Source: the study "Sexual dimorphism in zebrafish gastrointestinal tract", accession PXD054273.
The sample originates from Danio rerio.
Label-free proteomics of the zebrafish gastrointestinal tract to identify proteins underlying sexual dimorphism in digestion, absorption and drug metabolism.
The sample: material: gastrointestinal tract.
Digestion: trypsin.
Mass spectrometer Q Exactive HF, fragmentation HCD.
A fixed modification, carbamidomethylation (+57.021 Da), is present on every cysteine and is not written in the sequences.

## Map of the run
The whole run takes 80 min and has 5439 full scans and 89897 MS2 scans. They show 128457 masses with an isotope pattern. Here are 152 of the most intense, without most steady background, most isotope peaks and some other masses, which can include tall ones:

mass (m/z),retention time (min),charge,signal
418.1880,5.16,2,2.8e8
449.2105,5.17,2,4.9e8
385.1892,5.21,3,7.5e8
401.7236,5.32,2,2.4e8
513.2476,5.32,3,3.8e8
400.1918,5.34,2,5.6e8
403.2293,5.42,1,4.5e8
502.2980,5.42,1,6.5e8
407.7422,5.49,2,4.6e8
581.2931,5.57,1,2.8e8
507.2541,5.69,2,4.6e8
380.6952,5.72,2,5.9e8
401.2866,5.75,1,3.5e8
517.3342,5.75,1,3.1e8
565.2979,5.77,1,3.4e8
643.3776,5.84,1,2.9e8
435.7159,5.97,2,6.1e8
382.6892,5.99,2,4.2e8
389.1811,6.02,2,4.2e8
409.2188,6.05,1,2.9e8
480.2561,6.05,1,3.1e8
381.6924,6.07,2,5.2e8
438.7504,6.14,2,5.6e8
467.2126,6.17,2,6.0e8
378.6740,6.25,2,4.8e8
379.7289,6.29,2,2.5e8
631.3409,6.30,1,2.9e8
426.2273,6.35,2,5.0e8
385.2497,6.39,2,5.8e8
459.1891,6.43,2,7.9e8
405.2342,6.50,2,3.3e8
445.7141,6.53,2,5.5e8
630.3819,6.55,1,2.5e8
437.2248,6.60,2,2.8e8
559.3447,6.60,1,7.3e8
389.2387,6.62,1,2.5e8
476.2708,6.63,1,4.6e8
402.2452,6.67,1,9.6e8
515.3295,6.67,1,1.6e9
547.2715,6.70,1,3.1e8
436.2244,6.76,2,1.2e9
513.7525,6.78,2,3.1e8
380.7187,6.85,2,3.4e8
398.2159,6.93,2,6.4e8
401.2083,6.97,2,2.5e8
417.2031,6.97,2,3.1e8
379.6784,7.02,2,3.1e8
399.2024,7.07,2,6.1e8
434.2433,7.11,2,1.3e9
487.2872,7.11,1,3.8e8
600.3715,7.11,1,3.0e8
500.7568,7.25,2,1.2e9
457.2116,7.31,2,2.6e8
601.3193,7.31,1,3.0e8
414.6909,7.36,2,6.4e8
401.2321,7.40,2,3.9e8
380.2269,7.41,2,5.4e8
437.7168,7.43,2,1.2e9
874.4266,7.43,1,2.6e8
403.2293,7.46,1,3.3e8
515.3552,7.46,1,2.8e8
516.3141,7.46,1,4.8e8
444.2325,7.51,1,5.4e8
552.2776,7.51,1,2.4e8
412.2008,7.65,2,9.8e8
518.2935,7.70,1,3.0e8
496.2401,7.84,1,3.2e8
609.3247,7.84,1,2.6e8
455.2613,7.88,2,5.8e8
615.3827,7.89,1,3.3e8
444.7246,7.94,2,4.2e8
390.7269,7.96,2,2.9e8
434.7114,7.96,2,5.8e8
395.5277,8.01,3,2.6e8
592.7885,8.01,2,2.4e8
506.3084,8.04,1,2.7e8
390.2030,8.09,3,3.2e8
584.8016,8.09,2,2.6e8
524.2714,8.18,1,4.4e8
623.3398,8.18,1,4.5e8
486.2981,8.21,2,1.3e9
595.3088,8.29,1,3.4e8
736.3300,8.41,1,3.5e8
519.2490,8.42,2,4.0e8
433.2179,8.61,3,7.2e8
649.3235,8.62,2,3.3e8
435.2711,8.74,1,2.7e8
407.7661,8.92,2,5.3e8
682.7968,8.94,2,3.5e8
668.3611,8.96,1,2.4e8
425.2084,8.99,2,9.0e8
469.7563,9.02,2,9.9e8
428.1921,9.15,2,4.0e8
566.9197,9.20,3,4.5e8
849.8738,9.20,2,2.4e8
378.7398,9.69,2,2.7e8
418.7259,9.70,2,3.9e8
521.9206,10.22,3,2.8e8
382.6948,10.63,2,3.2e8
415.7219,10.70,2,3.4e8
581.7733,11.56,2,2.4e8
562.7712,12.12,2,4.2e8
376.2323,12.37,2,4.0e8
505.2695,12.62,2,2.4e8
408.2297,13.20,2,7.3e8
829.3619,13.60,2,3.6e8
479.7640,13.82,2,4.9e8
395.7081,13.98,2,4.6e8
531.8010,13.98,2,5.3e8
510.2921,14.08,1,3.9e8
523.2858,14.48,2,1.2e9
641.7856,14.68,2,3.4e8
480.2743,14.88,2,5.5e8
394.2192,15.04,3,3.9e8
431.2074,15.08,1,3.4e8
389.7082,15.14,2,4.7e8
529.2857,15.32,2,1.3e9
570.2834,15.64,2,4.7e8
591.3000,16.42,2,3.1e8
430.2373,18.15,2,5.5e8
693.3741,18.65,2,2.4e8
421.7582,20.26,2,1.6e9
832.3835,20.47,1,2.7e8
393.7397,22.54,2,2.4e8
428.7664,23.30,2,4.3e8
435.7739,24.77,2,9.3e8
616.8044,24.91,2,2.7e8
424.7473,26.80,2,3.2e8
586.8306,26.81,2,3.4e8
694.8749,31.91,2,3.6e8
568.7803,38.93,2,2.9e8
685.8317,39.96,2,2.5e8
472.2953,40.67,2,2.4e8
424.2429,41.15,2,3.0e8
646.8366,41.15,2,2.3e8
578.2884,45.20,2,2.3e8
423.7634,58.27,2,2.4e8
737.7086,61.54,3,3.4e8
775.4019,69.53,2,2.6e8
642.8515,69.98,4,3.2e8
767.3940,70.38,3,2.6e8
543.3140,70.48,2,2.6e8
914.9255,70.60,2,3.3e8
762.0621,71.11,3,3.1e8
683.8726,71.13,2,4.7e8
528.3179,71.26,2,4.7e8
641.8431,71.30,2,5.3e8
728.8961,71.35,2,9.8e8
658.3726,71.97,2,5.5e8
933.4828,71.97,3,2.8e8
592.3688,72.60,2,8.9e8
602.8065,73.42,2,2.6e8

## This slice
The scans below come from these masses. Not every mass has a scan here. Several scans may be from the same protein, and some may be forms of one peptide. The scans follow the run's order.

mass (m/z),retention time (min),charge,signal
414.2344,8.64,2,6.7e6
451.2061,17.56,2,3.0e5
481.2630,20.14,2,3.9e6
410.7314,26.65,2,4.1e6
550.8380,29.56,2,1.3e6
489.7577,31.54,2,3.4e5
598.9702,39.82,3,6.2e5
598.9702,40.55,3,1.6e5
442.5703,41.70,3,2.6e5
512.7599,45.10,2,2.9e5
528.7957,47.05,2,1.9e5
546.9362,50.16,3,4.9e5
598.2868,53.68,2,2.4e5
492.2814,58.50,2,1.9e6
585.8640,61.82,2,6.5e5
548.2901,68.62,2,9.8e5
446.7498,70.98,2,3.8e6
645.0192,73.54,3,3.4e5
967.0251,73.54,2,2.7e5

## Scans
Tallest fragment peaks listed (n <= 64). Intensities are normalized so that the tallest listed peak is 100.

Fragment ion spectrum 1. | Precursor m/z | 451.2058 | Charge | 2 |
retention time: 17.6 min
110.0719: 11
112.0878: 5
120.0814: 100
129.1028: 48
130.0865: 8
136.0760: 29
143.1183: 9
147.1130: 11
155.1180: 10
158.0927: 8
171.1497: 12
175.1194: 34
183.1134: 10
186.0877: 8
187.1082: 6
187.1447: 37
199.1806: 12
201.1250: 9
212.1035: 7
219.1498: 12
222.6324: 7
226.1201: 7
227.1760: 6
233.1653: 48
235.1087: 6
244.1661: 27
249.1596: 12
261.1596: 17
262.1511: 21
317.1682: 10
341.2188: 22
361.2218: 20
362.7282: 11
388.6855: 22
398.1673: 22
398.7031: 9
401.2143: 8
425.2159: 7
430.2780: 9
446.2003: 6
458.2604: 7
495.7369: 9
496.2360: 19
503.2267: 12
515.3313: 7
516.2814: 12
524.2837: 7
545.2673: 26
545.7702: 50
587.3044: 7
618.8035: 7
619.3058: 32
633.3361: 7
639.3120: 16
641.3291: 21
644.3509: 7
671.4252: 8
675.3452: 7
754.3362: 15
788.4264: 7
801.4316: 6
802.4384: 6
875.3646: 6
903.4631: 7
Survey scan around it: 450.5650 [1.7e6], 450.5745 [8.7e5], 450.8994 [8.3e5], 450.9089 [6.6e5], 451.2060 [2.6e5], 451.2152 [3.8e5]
Ions assigned:
120.08,imm(F)
175.12,y1
136.08,imm(Y)
639.31,y5
754.34,y6
158.09,y1-NH3
425.22,y3
524.28,y4
235.11,a2
112.09,imm(R-NH3)
Possible identities: {"FDDVSYR": "90%"}

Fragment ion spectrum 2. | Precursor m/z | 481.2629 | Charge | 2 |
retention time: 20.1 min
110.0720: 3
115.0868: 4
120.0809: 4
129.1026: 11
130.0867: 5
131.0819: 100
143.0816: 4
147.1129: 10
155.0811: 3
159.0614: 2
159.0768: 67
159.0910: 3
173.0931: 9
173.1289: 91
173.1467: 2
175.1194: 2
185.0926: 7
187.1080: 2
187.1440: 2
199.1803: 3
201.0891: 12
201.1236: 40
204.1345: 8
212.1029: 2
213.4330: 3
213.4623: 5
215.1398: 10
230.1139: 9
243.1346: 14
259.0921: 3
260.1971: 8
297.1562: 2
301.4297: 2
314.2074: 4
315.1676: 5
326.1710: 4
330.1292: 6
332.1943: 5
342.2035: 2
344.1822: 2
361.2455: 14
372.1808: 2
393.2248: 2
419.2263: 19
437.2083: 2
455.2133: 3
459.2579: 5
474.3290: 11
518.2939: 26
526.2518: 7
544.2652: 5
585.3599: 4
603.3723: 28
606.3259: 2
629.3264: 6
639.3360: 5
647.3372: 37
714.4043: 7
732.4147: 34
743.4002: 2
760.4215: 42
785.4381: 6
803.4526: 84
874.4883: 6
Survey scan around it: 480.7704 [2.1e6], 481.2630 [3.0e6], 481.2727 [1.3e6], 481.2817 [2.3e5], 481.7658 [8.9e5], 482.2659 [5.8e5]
Ions assigned:
131.08,a2
803.45,y7
159.08,b2
732.41,y6
603.37,y5
361.25,y3
243.13,int. EL
201.09,int. AE
129.10,y1-H2O
474.33,y4
215.14,int. LT
147.11,y1
173.09,int. AE-CO
230.11,b3
260.20,y2
714.40,y6-H2O
330.13,int. AEE
874.49,y8
785.44,y7-H2O
130.09,y1-NH3
115.09,int. AA-CO
326.17,int. ELT-H2O
585.36,y5-H2O
143.08,int. AA
259.09,int. EE
212.10,b3-H2O
344.18,int. ELT
393.22,y7-H2O++
187.14,int. LT-CO
Possible identities: {"SAAEELTLK": "99%"}

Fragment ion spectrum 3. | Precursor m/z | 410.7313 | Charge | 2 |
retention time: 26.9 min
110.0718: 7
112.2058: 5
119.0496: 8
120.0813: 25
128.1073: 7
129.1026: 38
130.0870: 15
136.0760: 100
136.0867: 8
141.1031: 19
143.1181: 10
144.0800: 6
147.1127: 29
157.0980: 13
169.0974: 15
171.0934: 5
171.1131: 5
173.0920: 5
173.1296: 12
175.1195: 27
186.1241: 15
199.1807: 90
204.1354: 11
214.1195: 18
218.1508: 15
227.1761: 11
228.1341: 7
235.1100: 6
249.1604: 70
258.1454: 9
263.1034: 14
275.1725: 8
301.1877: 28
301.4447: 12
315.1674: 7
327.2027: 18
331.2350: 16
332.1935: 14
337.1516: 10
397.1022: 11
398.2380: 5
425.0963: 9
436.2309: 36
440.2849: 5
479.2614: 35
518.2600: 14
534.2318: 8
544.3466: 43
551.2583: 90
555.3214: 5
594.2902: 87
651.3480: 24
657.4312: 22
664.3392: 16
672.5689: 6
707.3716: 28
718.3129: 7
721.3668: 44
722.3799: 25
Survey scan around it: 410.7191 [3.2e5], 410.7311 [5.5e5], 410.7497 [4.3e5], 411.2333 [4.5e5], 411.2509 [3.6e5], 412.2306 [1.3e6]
Ions assigned:
199.18,a2
594.29,y5
129.10,y1-H2O
479.26,y4
147.11,y1
707.37,y6
120.08,imm(F)
130.09,y1-NH3
332.19,y3
227.18,b2
258.15,y2-NH3
275.17,y2
315.17,y3-NH3
Possible identities: {"LIDFGQK": "98%"}

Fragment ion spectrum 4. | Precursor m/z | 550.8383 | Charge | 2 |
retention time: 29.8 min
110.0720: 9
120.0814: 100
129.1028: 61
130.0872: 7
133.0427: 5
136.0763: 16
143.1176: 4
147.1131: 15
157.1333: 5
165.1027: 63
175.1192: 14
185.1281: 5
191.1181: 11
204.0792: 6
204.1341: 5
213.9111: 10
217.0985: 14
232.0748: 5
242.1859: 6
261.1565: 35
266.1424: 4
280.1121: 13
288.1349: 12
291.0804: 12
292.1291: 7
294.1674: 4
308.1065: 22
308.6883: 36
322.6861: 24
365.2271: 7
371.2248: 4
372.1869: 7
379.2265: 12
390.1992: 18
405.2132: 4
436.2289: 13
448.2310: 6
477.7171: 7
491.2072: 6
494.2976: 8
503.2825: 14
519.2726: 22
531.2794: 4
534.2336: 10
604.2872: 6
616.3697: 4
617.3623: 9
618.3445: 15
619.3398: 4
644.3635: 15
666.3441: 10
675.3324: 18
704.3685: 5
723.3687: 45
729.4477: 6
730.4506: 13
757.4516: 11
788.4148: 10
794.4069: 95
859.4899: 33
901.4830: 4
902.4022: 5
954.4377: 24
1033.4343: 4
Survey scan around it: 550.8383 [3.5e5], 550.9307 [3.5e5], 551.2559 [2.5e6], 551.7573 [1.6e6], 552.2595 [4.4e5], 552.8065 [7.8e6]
Ions assigned:
859.49,y7
175.12,y1
730.45,y6
617.36,y5
494.30,y8++
242.19,b2
371.22,b3
Possible identities: {"LKEIIESIR": "75%", "none of these": "25%"}

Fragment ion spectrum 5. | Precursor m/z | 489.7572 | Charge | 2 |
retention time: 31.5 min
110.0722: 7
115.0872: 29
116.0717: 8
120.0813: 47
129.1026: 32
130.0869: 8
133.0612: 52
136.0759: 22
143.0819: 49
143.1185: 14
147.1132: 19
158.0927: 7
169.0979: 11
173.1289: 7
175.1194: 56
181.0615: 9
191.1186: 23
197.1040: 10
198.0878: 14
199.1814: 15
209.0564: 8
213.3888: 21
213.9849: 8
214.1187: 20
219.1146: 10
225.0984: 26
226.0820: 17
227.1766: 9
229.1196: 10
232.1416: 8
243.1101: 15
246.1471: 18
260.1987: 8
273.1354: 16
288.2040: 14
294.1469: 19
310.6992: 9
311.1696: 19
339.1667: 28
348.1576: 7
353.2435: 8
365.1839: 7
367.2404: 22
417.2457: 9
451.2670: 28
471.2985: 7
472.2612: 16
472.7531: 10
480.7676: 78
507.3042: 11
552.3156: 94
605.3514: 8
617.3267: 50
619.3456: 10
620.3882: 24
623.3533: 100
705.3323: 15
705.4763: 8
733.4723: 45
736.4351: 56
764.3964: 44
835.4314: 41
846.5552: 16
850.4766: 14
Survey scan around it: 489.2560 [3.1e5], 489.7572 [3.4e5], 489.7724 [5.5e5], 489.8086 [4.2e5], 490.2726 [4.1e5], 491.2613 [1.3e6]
Ions assigned:
175.12,y1
617.33,y5
143.08,b2
120.08,imm(F)
764.40,y6
835.43,y7
115.09,a2
214.12,b3
417.25,y3
158.09,y1-NH3
348.16,int. AFE
Possible identities: {"AAAFEALER at M+1": "99%"}

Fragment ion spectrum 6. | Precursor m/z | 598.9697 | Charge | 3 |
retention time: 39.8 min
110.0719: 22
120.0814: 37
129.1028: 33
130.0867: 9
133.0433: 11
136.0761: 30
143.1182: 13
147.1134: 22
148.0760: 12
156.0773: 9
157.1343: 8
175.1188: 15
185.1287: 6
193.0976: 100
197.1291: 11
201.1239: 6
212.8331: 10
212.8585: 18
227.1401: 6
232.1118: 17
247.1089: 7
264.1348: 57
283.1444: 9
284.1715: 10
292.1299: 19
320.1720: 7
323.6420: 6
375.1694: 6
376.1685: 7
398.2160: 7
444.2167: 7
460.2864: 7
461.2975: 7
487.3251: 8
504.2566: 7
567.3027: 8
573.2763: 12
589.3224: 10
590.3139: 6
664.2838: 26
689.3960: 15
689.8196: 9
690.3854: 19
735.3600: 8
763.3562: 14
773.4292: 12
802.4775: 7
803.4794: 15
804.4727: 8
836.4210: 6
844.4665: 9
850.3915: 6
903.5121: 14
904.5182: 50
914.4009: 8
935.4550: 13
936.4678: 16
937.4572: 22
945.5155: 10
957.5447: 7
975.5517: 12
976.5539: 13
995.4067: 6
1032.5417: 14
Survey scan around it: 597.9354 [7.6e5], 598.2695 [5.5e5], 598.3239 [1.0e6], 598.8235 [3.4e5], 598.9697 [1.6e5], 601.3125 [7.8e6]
Ions assigned:
120.08,imm(F)
129.10,y1-H2O
136.08,imm(Y)
664.28,b5
147.11,y1
110.07,imm(H)
763.36,b6
1032.54,y9
773.43,y6
133.04,imm(C(cam))
284.17,y2
945.52,y8
844.47,y7
130.09,y1-NH3
735.36,a6
398.22,int. LFH
320.17,b2
504.26,b4
850.39,b7
323.64,b5-H2O++
Possible identities: {"RYPSCVSTATQLFHK": "99%"}

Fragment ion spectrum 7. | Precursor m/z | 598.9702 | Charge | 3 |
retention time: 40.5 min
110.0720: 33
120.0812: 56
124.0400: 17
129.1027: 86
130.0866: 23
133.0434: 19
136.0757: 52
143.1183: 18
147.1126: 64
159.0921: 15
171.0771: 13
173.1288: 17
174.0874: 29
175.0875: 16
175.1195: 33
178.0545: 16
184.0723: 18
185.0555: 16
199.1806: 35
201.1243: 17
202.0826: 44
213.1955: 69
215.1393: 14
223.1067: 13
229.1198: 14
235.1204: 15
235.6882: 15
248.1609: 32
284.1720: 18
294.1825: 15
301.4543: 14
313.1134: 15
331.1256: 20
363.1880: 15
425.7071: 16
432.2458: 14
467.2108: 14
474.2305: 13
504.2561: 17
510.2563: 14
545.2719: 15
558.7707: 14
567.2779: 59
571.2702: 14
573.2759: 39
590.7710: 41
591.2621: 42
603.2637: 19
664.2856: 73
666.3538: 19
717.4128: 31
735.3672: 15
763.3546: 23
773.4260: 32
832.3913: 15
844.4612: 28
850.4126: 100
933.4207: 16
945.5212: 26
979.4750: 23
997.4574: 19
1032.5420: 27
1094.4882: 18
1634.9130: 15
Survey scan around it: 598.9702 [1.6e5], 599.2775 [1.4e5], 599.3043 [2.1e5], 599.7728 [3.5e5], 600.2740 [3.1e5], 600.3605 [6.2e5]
Same precursor as scan 6. Shared peaks include scan 6's b5, b6, y1, y2, y6, y7, y8 and y9.
Ions assigned:
129.10,y1-H2O
664.29,b5
147.11,y1
120.08,imm(F)
136.08,imm(Y)
110.07,imm(H)
773.43,y6
844.46,y7
1032.54,y9
945.52,y8
763.35,b6
130.09,y1-NH3
133.04,imm(C(cam))
284.17,y2
504.26,b4
933.42,b8-H2O
467.21,b8-H2O++
Possible identities: {"RYPSCVSTATQLFHK": "99%"}

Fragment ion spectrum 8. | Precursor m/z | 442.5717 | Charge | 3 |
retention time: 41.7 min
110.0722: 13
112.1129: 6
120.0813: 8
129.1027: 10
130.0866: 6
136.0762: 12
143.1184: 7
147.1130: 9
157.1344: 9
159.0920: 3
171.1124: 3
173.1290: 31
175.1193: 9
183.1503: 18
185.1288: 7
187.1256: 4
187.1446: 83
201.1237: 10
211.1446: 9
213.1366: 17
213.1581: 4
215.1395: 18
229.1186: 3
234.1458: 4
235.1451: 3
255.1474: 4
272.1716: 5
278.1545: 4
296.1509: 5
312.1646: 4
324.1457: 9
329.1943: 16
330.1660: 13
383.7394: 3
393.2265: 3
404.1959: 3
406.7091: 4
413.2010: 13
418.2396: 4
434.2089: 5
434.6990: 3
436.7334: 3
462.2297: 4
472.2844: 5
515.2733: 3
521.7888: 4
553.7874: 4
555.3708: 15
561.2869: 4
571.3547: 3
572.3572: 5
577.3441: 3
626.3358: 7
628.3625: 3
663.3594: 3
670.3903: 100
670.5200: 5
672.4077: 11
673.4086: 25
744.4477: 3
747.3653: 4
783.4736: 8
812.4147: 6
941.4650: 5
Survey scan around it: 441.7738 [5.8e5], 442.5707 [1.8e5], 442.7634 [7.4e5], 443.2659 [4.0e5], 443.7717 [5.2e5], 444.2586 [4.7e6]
Ions assigned:
173.13,a2
110.07,imm(H)
201.12,b2
175.12,y1
626.34,y6
812.41,y7
941.47,y8
418.24,y4
406.71,y7++
278.15,y5++
462.23,y8-H2O++
159.09,imm(W)
Possible identities: {"SLAIEWAHSGVR": "90%"}

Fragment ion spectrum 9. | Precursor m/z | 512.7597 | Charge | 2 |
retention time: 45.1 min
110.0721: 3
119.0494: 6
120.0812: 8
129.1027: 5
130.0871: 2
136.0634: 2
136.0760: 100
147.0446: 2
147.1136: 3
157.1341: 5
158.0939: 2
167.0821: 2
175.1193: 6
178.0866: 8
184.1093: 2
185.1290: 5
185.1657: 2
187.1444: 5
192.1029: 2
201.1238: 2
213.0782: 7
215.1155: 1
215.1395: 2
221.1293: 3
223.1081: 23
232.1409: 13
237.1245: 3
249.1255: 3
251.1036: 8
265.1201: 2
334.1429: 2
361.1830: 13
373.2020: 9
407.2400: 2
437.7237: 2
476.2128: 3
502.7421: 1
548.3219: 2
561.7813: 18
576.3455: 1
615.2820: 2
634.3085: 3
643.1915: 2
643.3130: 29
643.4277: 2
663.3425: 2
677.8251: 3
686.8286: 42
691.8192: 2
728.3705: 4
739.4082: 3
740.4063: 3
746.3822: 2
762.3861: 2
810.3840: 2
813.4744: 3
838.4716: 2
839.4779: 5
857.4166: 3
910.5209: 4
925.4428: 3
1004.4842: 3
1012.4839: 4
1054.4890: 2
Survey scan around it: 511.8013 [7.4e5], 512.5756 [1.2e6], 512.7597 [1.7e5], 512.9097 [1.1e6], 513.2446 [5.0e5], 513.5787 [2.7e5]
Ions assigned:
136.08,imm(Y)
175.12,y1
187.14,a2
746.38,y6-CH4SO
810.38,y6
663.34,y5
158.09,y1-NH3
215.14,b2
548.32,y4
Possible identities: {"TLM[Oxidation]DYLPR": "40%", "none of these": "60%"}

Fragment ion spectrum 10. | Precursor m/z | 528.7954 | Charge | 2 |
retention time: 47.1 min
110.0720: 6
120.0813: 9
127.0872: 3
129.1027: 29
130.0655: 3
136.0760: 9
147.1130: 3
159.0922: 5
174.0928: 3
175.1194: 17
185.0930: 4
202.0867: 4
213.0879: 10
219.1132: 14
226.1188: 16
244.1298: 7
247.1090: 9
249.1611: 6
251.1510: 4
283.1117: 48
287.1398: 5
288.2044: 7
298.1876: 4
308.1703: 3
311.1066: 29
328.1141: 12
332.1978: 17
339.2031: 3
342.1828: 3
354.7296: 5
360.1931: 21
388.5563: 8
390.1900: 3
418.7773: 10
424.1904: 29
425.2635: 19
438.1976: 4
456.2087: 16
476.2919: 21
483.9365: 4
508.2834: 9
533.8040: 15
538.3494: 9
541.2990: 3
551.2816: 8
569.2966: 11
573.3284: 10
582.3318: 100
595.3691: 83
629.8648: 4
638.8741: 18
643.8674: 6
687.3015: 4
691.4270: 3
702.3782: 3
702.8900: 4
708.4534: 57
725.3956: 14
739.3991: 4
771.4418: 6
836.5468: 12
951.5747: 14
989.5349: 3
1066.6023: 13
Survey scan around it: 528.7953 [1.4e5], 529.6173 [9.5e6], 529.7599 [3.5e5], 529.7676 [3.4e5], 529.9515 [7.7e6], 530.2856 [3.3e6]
Ions assigned:
175.12,y1
288.20,y2
771.44,y7
159.09,imm(W)
Possible identities: {"VWADVTPLR": "60%", "none of these": "40%"}
Further peaks fit a co-eluting peptide: M[Oxidation]YLPDDKLGLHLR, charge 3, m/z 529.62; its peaks: b2 311.11, b3 424.19, y3 425.26, y4 538.35, y5 595.37, y6 708.45, y7 836.55, y8 951.57, y9 1066.60

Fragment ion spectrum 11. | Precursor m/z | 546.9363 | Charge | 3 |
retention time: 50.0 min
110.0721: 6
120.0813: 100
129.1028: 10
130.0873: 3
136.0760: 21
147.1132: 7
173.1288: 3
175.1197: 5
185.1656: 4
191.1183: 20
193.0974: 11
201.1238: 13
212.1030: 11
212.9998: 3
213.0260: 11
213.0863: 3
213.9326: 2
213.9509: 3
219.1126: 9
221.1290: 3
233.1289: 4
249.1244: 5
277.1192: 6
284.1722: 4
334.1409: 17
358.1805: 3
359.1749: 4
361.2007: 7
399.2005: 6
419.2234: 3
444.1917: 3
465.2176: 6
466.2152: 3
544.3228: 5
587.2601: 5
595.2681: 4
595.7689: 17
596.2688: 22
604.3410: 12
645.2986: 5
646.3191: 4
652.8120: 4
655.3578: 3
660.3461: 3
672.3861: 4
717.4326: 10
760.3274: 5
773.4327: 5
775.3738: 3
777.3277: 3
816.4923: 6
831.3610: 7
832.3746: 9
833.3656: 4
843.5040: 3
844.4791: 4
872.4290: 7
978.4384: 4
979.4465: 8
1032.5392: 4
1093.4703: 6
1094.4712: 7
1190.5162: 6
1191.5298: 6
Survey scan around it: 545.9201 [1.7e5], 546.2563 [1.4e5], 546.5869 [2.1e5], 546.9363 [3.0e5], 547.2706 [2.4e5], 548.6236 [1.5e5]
Compared with scan 6, the neutral mass is about 156.10 Da lighter. Shared peaks include scan 6's y1, y2, y6, y7 and y9.
Ions assigned:
120.08,imm(F)
136.08,imm(Y)
129.10,y1-H2O
147.11,y1
110.07,imm(H)
1191.53,b11-NH3
773.43,y6
544.32,y4
672.39,y5
284.17,y2
1032.54,y9
844.48,y7
233.13,a2
646.32,y11++
444.19,int. PSCV
777.33,b7-H2O
130.09,y1-NH3
655.36,y5-NH3
Possible identities: {"YPSCVSTATQLFHK": "99%"}

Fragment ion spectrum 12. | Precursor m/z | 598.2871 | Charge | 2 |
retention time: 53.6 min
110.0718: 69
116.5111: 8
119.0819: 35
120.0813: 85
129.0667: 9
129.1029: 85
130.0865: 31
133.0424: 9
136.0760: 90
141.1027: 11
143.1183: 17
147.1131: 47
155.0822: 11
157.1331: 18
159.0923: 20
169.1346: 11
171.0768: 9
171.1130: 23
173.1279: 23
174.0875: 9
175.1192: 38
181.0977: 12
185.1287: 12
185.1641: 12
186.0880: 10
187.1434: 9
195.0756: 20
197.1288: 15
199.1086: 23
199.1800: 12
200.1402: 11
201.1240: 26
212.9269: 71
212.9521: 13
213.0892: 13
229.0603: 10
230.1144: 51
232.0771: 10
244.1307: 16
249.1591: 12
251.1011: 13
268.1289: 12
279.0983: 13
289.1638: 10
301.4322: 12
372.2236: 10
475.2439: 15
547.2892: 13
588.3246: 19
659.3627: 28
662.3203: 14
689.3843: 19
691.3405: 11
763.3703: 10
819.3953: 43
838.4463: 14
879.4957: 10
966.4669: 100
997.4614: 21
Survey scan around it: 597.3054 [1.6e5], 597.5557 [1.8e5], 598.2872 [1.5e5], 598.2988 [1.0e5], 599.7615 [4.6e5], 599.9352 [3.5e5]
Ions assigned:
966.47,y7
120.08,imm(F)
230.11,b2
819.40,y6
175.12,y1
659.36,y5
159.09,imm(W)
588.32,y4
475.24,y3
213.09,b2-NH3
289.16,y2
133.04,imm(C(cam))
Possible identities: {"TQFCALWNR": "99%"}

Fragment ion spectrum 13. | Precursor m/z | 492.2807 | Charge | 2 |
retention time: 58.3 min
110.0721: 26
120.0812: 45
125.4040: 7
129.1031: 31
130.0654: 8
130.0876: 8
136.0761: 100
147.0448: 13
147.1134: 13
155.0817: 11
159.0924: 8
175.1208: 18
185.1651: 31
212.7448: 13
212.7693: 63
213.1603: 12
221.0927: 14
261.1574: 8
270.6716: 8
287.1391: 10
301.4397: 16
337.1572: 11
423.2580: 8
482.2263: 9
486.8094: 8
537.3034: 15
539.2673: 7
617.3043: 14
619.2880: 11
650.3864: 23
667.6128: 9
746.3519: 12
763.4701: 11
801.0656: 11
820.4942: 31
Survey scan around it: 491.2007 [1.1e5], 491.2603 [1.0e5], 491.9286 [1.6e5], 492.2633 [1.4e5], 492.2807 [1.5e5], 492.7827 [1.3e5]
Ions assigned:
136.08,imm(Y)
820.49,y7
129.10,y1-H2O
650.39,y5
537.30,y4
221.09,b2
147.11,y1
763.47,y6
423.26,y3
130.09,y1-NH3
Possible identities: {"YGIINYLK": "99%"}

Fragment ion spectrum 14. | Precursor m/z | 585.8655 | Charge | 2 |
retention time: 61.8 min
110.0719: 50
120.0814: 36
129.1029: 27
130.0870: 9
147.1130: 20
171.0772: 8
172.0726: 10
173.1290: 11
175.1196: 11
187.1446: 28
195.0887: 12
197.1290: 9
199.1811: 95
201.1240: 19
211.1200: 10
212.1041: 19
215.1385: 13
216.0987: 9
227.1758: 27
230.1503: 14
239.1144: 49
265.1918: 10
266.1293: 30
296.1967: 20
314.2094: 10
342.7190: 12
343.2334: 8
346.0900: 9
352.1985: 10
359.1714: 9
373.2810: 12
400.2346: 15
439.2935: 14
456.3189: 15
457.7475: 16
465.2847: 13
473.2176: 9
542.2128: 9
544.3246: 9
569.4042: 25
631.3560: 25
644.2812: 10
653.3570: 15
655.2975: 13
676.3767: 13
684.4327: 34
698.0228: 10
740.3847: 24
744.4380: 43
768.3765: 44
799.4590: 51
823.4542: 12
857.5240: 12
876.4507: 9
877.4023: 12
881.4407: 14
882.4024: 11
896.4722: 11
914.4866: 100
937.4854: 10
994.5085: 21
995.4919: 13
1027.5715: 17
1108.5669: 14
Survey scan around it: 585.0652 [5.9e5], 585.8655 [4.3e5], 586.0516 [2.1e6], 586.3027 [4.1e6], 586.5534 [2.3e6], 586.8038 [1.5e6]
Ions assigned:
744.44,y7
684.43,b7
129.10,y1-H2O
631.36,y6
296.20,b3-H2O
147.11,y1
201.12,b2
857.52,y8
173.13,a2
314.21,b3
544.32,y5
130.09,y1-NH3
Possible identities: {"LSLLLSGPRSK": "75%", "LSLIISGIQAR": "15%"}

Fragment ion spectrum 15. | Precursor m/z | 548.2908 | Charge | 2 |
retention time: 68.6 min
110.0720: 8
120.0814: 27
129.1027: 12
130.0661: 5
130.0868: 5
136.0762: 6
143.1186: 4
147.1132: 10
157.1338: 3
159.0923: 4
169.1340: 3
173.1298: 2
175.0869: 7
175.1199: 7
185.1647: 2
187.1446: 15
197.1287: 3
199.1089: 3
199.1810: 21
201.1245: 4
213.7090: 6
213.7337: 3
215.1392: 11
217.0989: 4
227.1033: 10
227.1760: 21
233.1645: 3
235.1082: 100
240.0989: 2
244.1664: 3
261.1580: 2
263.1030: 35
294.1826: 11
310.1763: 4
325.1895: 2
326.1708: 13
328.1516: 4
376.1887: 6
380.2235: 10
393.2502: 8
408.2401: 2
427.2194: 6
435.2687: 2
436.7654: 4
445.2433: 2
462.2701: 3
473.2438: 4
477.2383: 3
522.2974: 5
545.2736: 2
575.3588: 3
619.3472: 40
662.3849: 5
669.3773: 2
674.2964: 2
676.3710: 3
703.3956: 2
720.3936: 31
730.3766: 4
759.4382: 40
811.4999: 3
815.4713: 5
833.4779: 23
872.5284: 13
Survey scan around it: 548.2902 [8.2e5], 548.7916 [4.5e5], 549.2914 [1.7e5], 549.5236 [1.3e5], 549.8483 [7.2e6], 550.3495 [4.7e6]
Ions assigned:
235.11,a2
619.35,y5
263.10,b2
720.39,y6
120.08,imm(F)
833.48,y7
187.14,int. LT-CO
326.17,int. PEV
129.10,y1-H2O
294.18,y2
215.14,int. LT
147.11,y1
227.10,int. PE
393.25,y3
427.22,int. TPEV
376.19,b3
815.47,y7-H2O
522.30,y4
130.09,y1-NH3
473.24,int. PEVF
328.15,int. TPE
310.18,y5++
199.11,int. TP
233.16,int. FL-CO
477.24,b4
197.13,int. LT-H2O
408.24,y7-H2O++
261.16,int. FL
Possible identities: {"DFLTPEVFK": "99%"}

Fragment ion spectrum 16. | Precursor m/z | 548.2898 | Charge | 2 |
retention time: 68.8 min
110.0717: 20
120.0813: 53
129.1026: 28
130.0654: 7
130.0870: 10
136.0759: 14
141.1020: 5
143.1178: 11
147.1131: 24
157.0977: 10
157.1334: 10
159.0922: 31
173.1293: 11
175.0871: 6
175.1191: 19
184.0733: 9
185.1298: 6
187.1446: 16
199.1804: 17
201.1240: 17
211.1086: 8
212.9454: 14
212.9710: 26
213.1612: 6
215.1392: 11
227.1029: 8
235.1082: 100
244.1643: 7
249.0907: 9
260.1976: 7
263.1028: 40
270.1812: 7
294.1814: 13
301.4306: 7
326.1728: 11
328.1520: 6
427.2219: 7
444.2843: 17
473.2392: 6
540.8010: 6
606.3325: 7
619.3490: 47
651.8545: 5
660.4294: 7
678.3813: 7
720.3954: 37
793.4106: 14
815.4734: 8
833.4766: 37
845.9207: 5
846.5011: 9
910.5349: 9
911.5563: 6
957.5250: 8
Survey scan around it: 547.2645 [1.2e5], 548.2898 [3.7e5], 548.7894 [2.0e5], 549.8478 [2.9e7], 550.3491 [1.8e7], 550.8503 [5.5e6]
The same precursor as scan 15 and at about the same time. The peaks in common include that scan's b2, y1, y2, y5, y6 and y7.
Ions assigned:
235.11,a2
120.08,imm(F)
619.35,y5
263.10,b2
720.40,y6
833.48,y7
129.10,y1-H2O
147.11,y1
187.14,int. LT-CO
294.18,y2
215.14,int. LT
326.17,int. PEV
130.09,y1-NH3
815.47,y7-H2O
227.10,int. PE
427.22,int. TPEV
328.15,int. TPE
473.24,int. PEVF
Possible identities: {"DFLTPEVFK": "99%"}

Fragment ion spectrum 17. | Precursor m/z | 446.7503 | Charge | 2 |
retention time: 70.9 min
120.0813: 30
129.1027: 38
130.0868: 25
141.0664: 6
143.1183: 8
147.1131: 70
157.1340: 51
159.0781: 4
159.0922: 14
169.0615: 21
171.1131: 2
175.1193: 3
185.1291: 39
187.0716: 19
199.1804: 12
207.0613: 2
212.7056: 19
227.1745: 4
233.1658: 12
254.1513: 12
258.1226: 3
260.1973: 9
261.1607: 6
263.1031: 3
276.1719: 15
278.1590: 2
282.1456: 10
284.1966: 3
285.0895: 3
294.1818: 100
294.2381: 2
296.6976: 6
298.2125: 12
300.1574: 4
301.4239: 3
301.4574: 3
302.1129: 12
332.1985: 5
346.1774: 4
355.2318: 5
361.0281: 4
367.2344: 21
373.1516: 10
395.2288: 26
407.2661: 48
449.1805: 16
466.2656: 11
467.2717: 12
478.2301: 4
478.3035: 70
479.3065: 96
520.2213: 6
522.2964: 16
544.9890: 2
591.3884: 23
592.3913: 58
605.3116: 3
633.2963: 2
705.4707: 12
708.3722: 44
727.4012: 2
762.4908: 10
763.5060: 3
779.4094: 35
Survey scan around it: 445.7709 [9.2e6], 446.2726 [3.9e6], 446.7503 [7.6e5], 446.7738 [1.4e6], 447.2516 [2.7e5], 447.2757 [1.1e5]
Ions assigned:
147.11,y1
157.13,a2
407.27,y3
708.37,y5
185.13,b2
129.10,y1-H2O
779.41,y6
120.08,imm(F)
130.09,y1-NH3
449.18,int. WDF
522.30,y4
159.09,imm(W)
373.15,int. AWD
260.20,y2
520.22,int. AWDF
346.18,y5-NH3++
Possible identities: {"LAWDFLK": "99%"}

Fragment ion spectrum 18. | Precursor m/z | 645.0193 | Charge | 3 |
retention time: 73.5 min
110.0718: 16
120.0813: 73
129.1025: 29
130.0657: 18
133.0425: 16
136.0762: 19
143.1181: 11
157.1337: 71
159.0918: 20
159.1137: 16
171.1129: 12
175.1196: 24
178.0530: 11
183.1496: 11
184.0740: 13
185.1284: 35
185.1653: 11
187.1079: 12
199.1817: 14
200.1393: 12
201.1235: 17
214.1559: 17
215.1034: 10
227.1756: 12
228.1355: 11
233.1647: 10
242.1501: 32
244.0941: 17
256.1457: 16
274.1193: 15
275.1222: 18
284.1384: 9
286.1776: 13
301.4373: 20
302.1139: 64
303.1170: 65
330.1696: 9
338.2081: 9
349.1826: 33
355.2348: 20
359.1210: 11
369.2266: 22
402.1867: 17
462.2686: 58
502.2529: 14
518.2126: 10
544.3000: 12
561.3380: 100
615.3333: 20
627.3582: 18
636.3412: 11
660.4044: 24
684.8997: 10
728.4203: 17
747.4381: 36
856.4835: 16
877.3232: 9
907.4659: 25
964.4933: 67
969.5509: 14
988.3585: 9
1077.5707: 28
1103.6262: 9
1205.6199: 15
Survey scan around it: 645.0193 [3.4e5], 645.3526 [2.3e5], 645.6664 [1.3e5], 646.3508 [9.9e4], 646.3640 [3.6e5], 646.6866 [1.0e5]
Ions assigned:
561.34,y5
157.13,a2
964.49,y9
462.27,y4
747.44,y7
185.13,b2
349.18,y3
242.15,int. LQ
1077.57,y10
907.47,y8
175.12,y1
660.40,y6
615.33,b6
355.23,int. LLQ
214.16,int. LQ-CO
728.42,b7
201.12,int. IS
133.04,imm(C(cam))
159.11,int. SV-CO
856.48,b8
1205.62,y11
199.18,int. LL-CO
969.55,b9
502.25,b5
286.18,b3
227.18,int. LL
171.11,int. LG
187.11,int. SV
544.30,y5-NH3
143.12,int. LG-CO
Possible identities: {"AITSELLQLGCSVVISSR": "99%"}

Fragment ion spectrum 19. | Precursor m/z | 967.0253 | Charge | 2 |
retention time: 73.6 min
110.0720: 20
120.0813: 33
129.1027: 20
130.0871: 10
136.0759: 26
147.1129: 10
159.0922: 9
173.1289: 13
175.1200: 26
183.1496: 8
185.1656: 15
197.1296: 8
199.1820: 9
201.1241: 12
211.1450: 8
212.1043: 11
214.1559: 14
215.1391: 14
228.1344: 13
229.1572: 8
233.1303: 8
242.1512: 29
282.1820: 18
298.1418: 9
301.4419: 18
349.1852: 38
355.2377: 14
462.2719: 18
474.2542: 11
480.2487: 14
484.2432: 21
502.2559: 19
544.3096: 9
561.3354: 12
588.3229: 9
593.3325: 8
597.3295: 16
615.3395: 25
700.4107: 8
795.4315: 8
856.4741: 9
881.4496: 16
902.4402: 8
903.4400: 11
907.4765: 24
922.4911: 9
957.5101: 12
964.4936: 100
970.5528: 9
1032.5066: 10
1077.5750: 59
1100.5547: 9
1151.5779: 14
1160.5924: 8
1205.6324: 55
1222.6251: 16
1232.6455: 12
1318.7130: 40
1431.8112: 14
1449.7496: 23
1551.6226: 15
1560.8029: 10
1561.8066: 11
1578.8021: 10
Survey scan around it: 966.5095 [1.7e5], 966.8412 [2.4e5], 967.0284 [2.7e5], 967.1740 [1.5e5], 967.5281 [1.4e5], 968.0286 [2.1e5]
The same neutral mass as scan 18, at another charge and at about the same time. Recurring here: that scan's y1, y3, y4, y5, y8, y9, y10 and y11.
Ions assigned:
964.49,y9
1077.58,y10
1205.63,y11
1318.71,y12
349.19,y3
242.15,int. LQ
175.12,y1
615.34,b6
907.48,y8
484.24,b5-H2O
502.26,b5
462.27,y4
597.33,b6-H2O
214.16,int. LQ-CO
355.24,int. LLQ
1431.81,y13
215.14,int. IT
173.13,int. IS-CO
201.12,int. IS
561.34,y5
922.49,y17-H2O++
544.31,y5-NH3
856.47,b8
197.13,int. IT-H2O
Possible identities: {"AITSELLQLGCSVVISSR": "99%"}

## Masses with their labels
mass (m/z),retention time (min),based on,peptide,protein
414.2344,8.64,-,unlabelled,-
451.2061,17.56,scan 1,FDDVSYR,erap1a
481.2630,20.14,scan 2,SAAEELTLK,pecr
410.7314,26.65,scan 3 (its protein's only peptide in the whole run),LIDFGQK,Uncharacterized protein LOC406638 (A0AC36K8S0) (rests on one peptide)
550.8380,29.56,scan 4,LKEIIESIR (uncertain),"sec24c, if the peptide is right"
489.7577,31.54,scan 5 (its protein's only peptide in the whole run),AAAFEALER at M+1,tomm34 (rests on one peptide)
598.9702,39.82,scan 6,RYPSCVSTATQLFHK,erap1a
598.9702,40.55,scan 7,RYPSCVSTATQLFHK,erap1a
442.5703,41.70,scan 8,SLAIEWAHSGVR,pecr
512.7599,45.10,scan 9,TLM[Oxidation]DYLPR (only a guess),"sec24c, if the peptide is right"
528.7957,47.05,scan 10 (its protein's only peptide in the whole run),VWADVTPLR (uncertain),"mmp13a, if the peptide is right (rests on one peptide)"
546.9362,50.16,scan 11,YPSCVSTATQLFHK,erap1a
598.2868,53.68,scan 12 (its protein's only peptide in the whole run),TQFCALWNR,ache (rests on one peptide)
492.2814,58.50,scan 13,YGIINYLK,erap1a
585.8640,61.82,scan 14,LSLLLSGPRSK (uncertain),-
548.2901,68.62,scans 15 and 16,DFLTPEVFK,erap1a
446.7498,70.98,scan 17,LAWDFLK,erap1a
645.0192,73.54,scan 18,AITSELLQLGCSVVISSR,pecr
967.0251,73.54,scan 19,AITSELLQLGCSVVISSR,pecr

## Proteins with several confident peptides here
- Scans 1, 6, 7, 11, 13, 15, 16 and 17: 6 peptides of Aminopeptidase (erap1a, A0A8M3AWF2). These scans cover residues 422-428, 439-455, 733-747 and 842-848 of its 933 residues.
- Scans 2, 8, 18 and 19: 3 peptides of Peroxisomal trans-2-enoyl-CoA reductase (pecr, Q567C7). These scans cover residues 29-46, 53-61 and 180-191 of its 299 residues.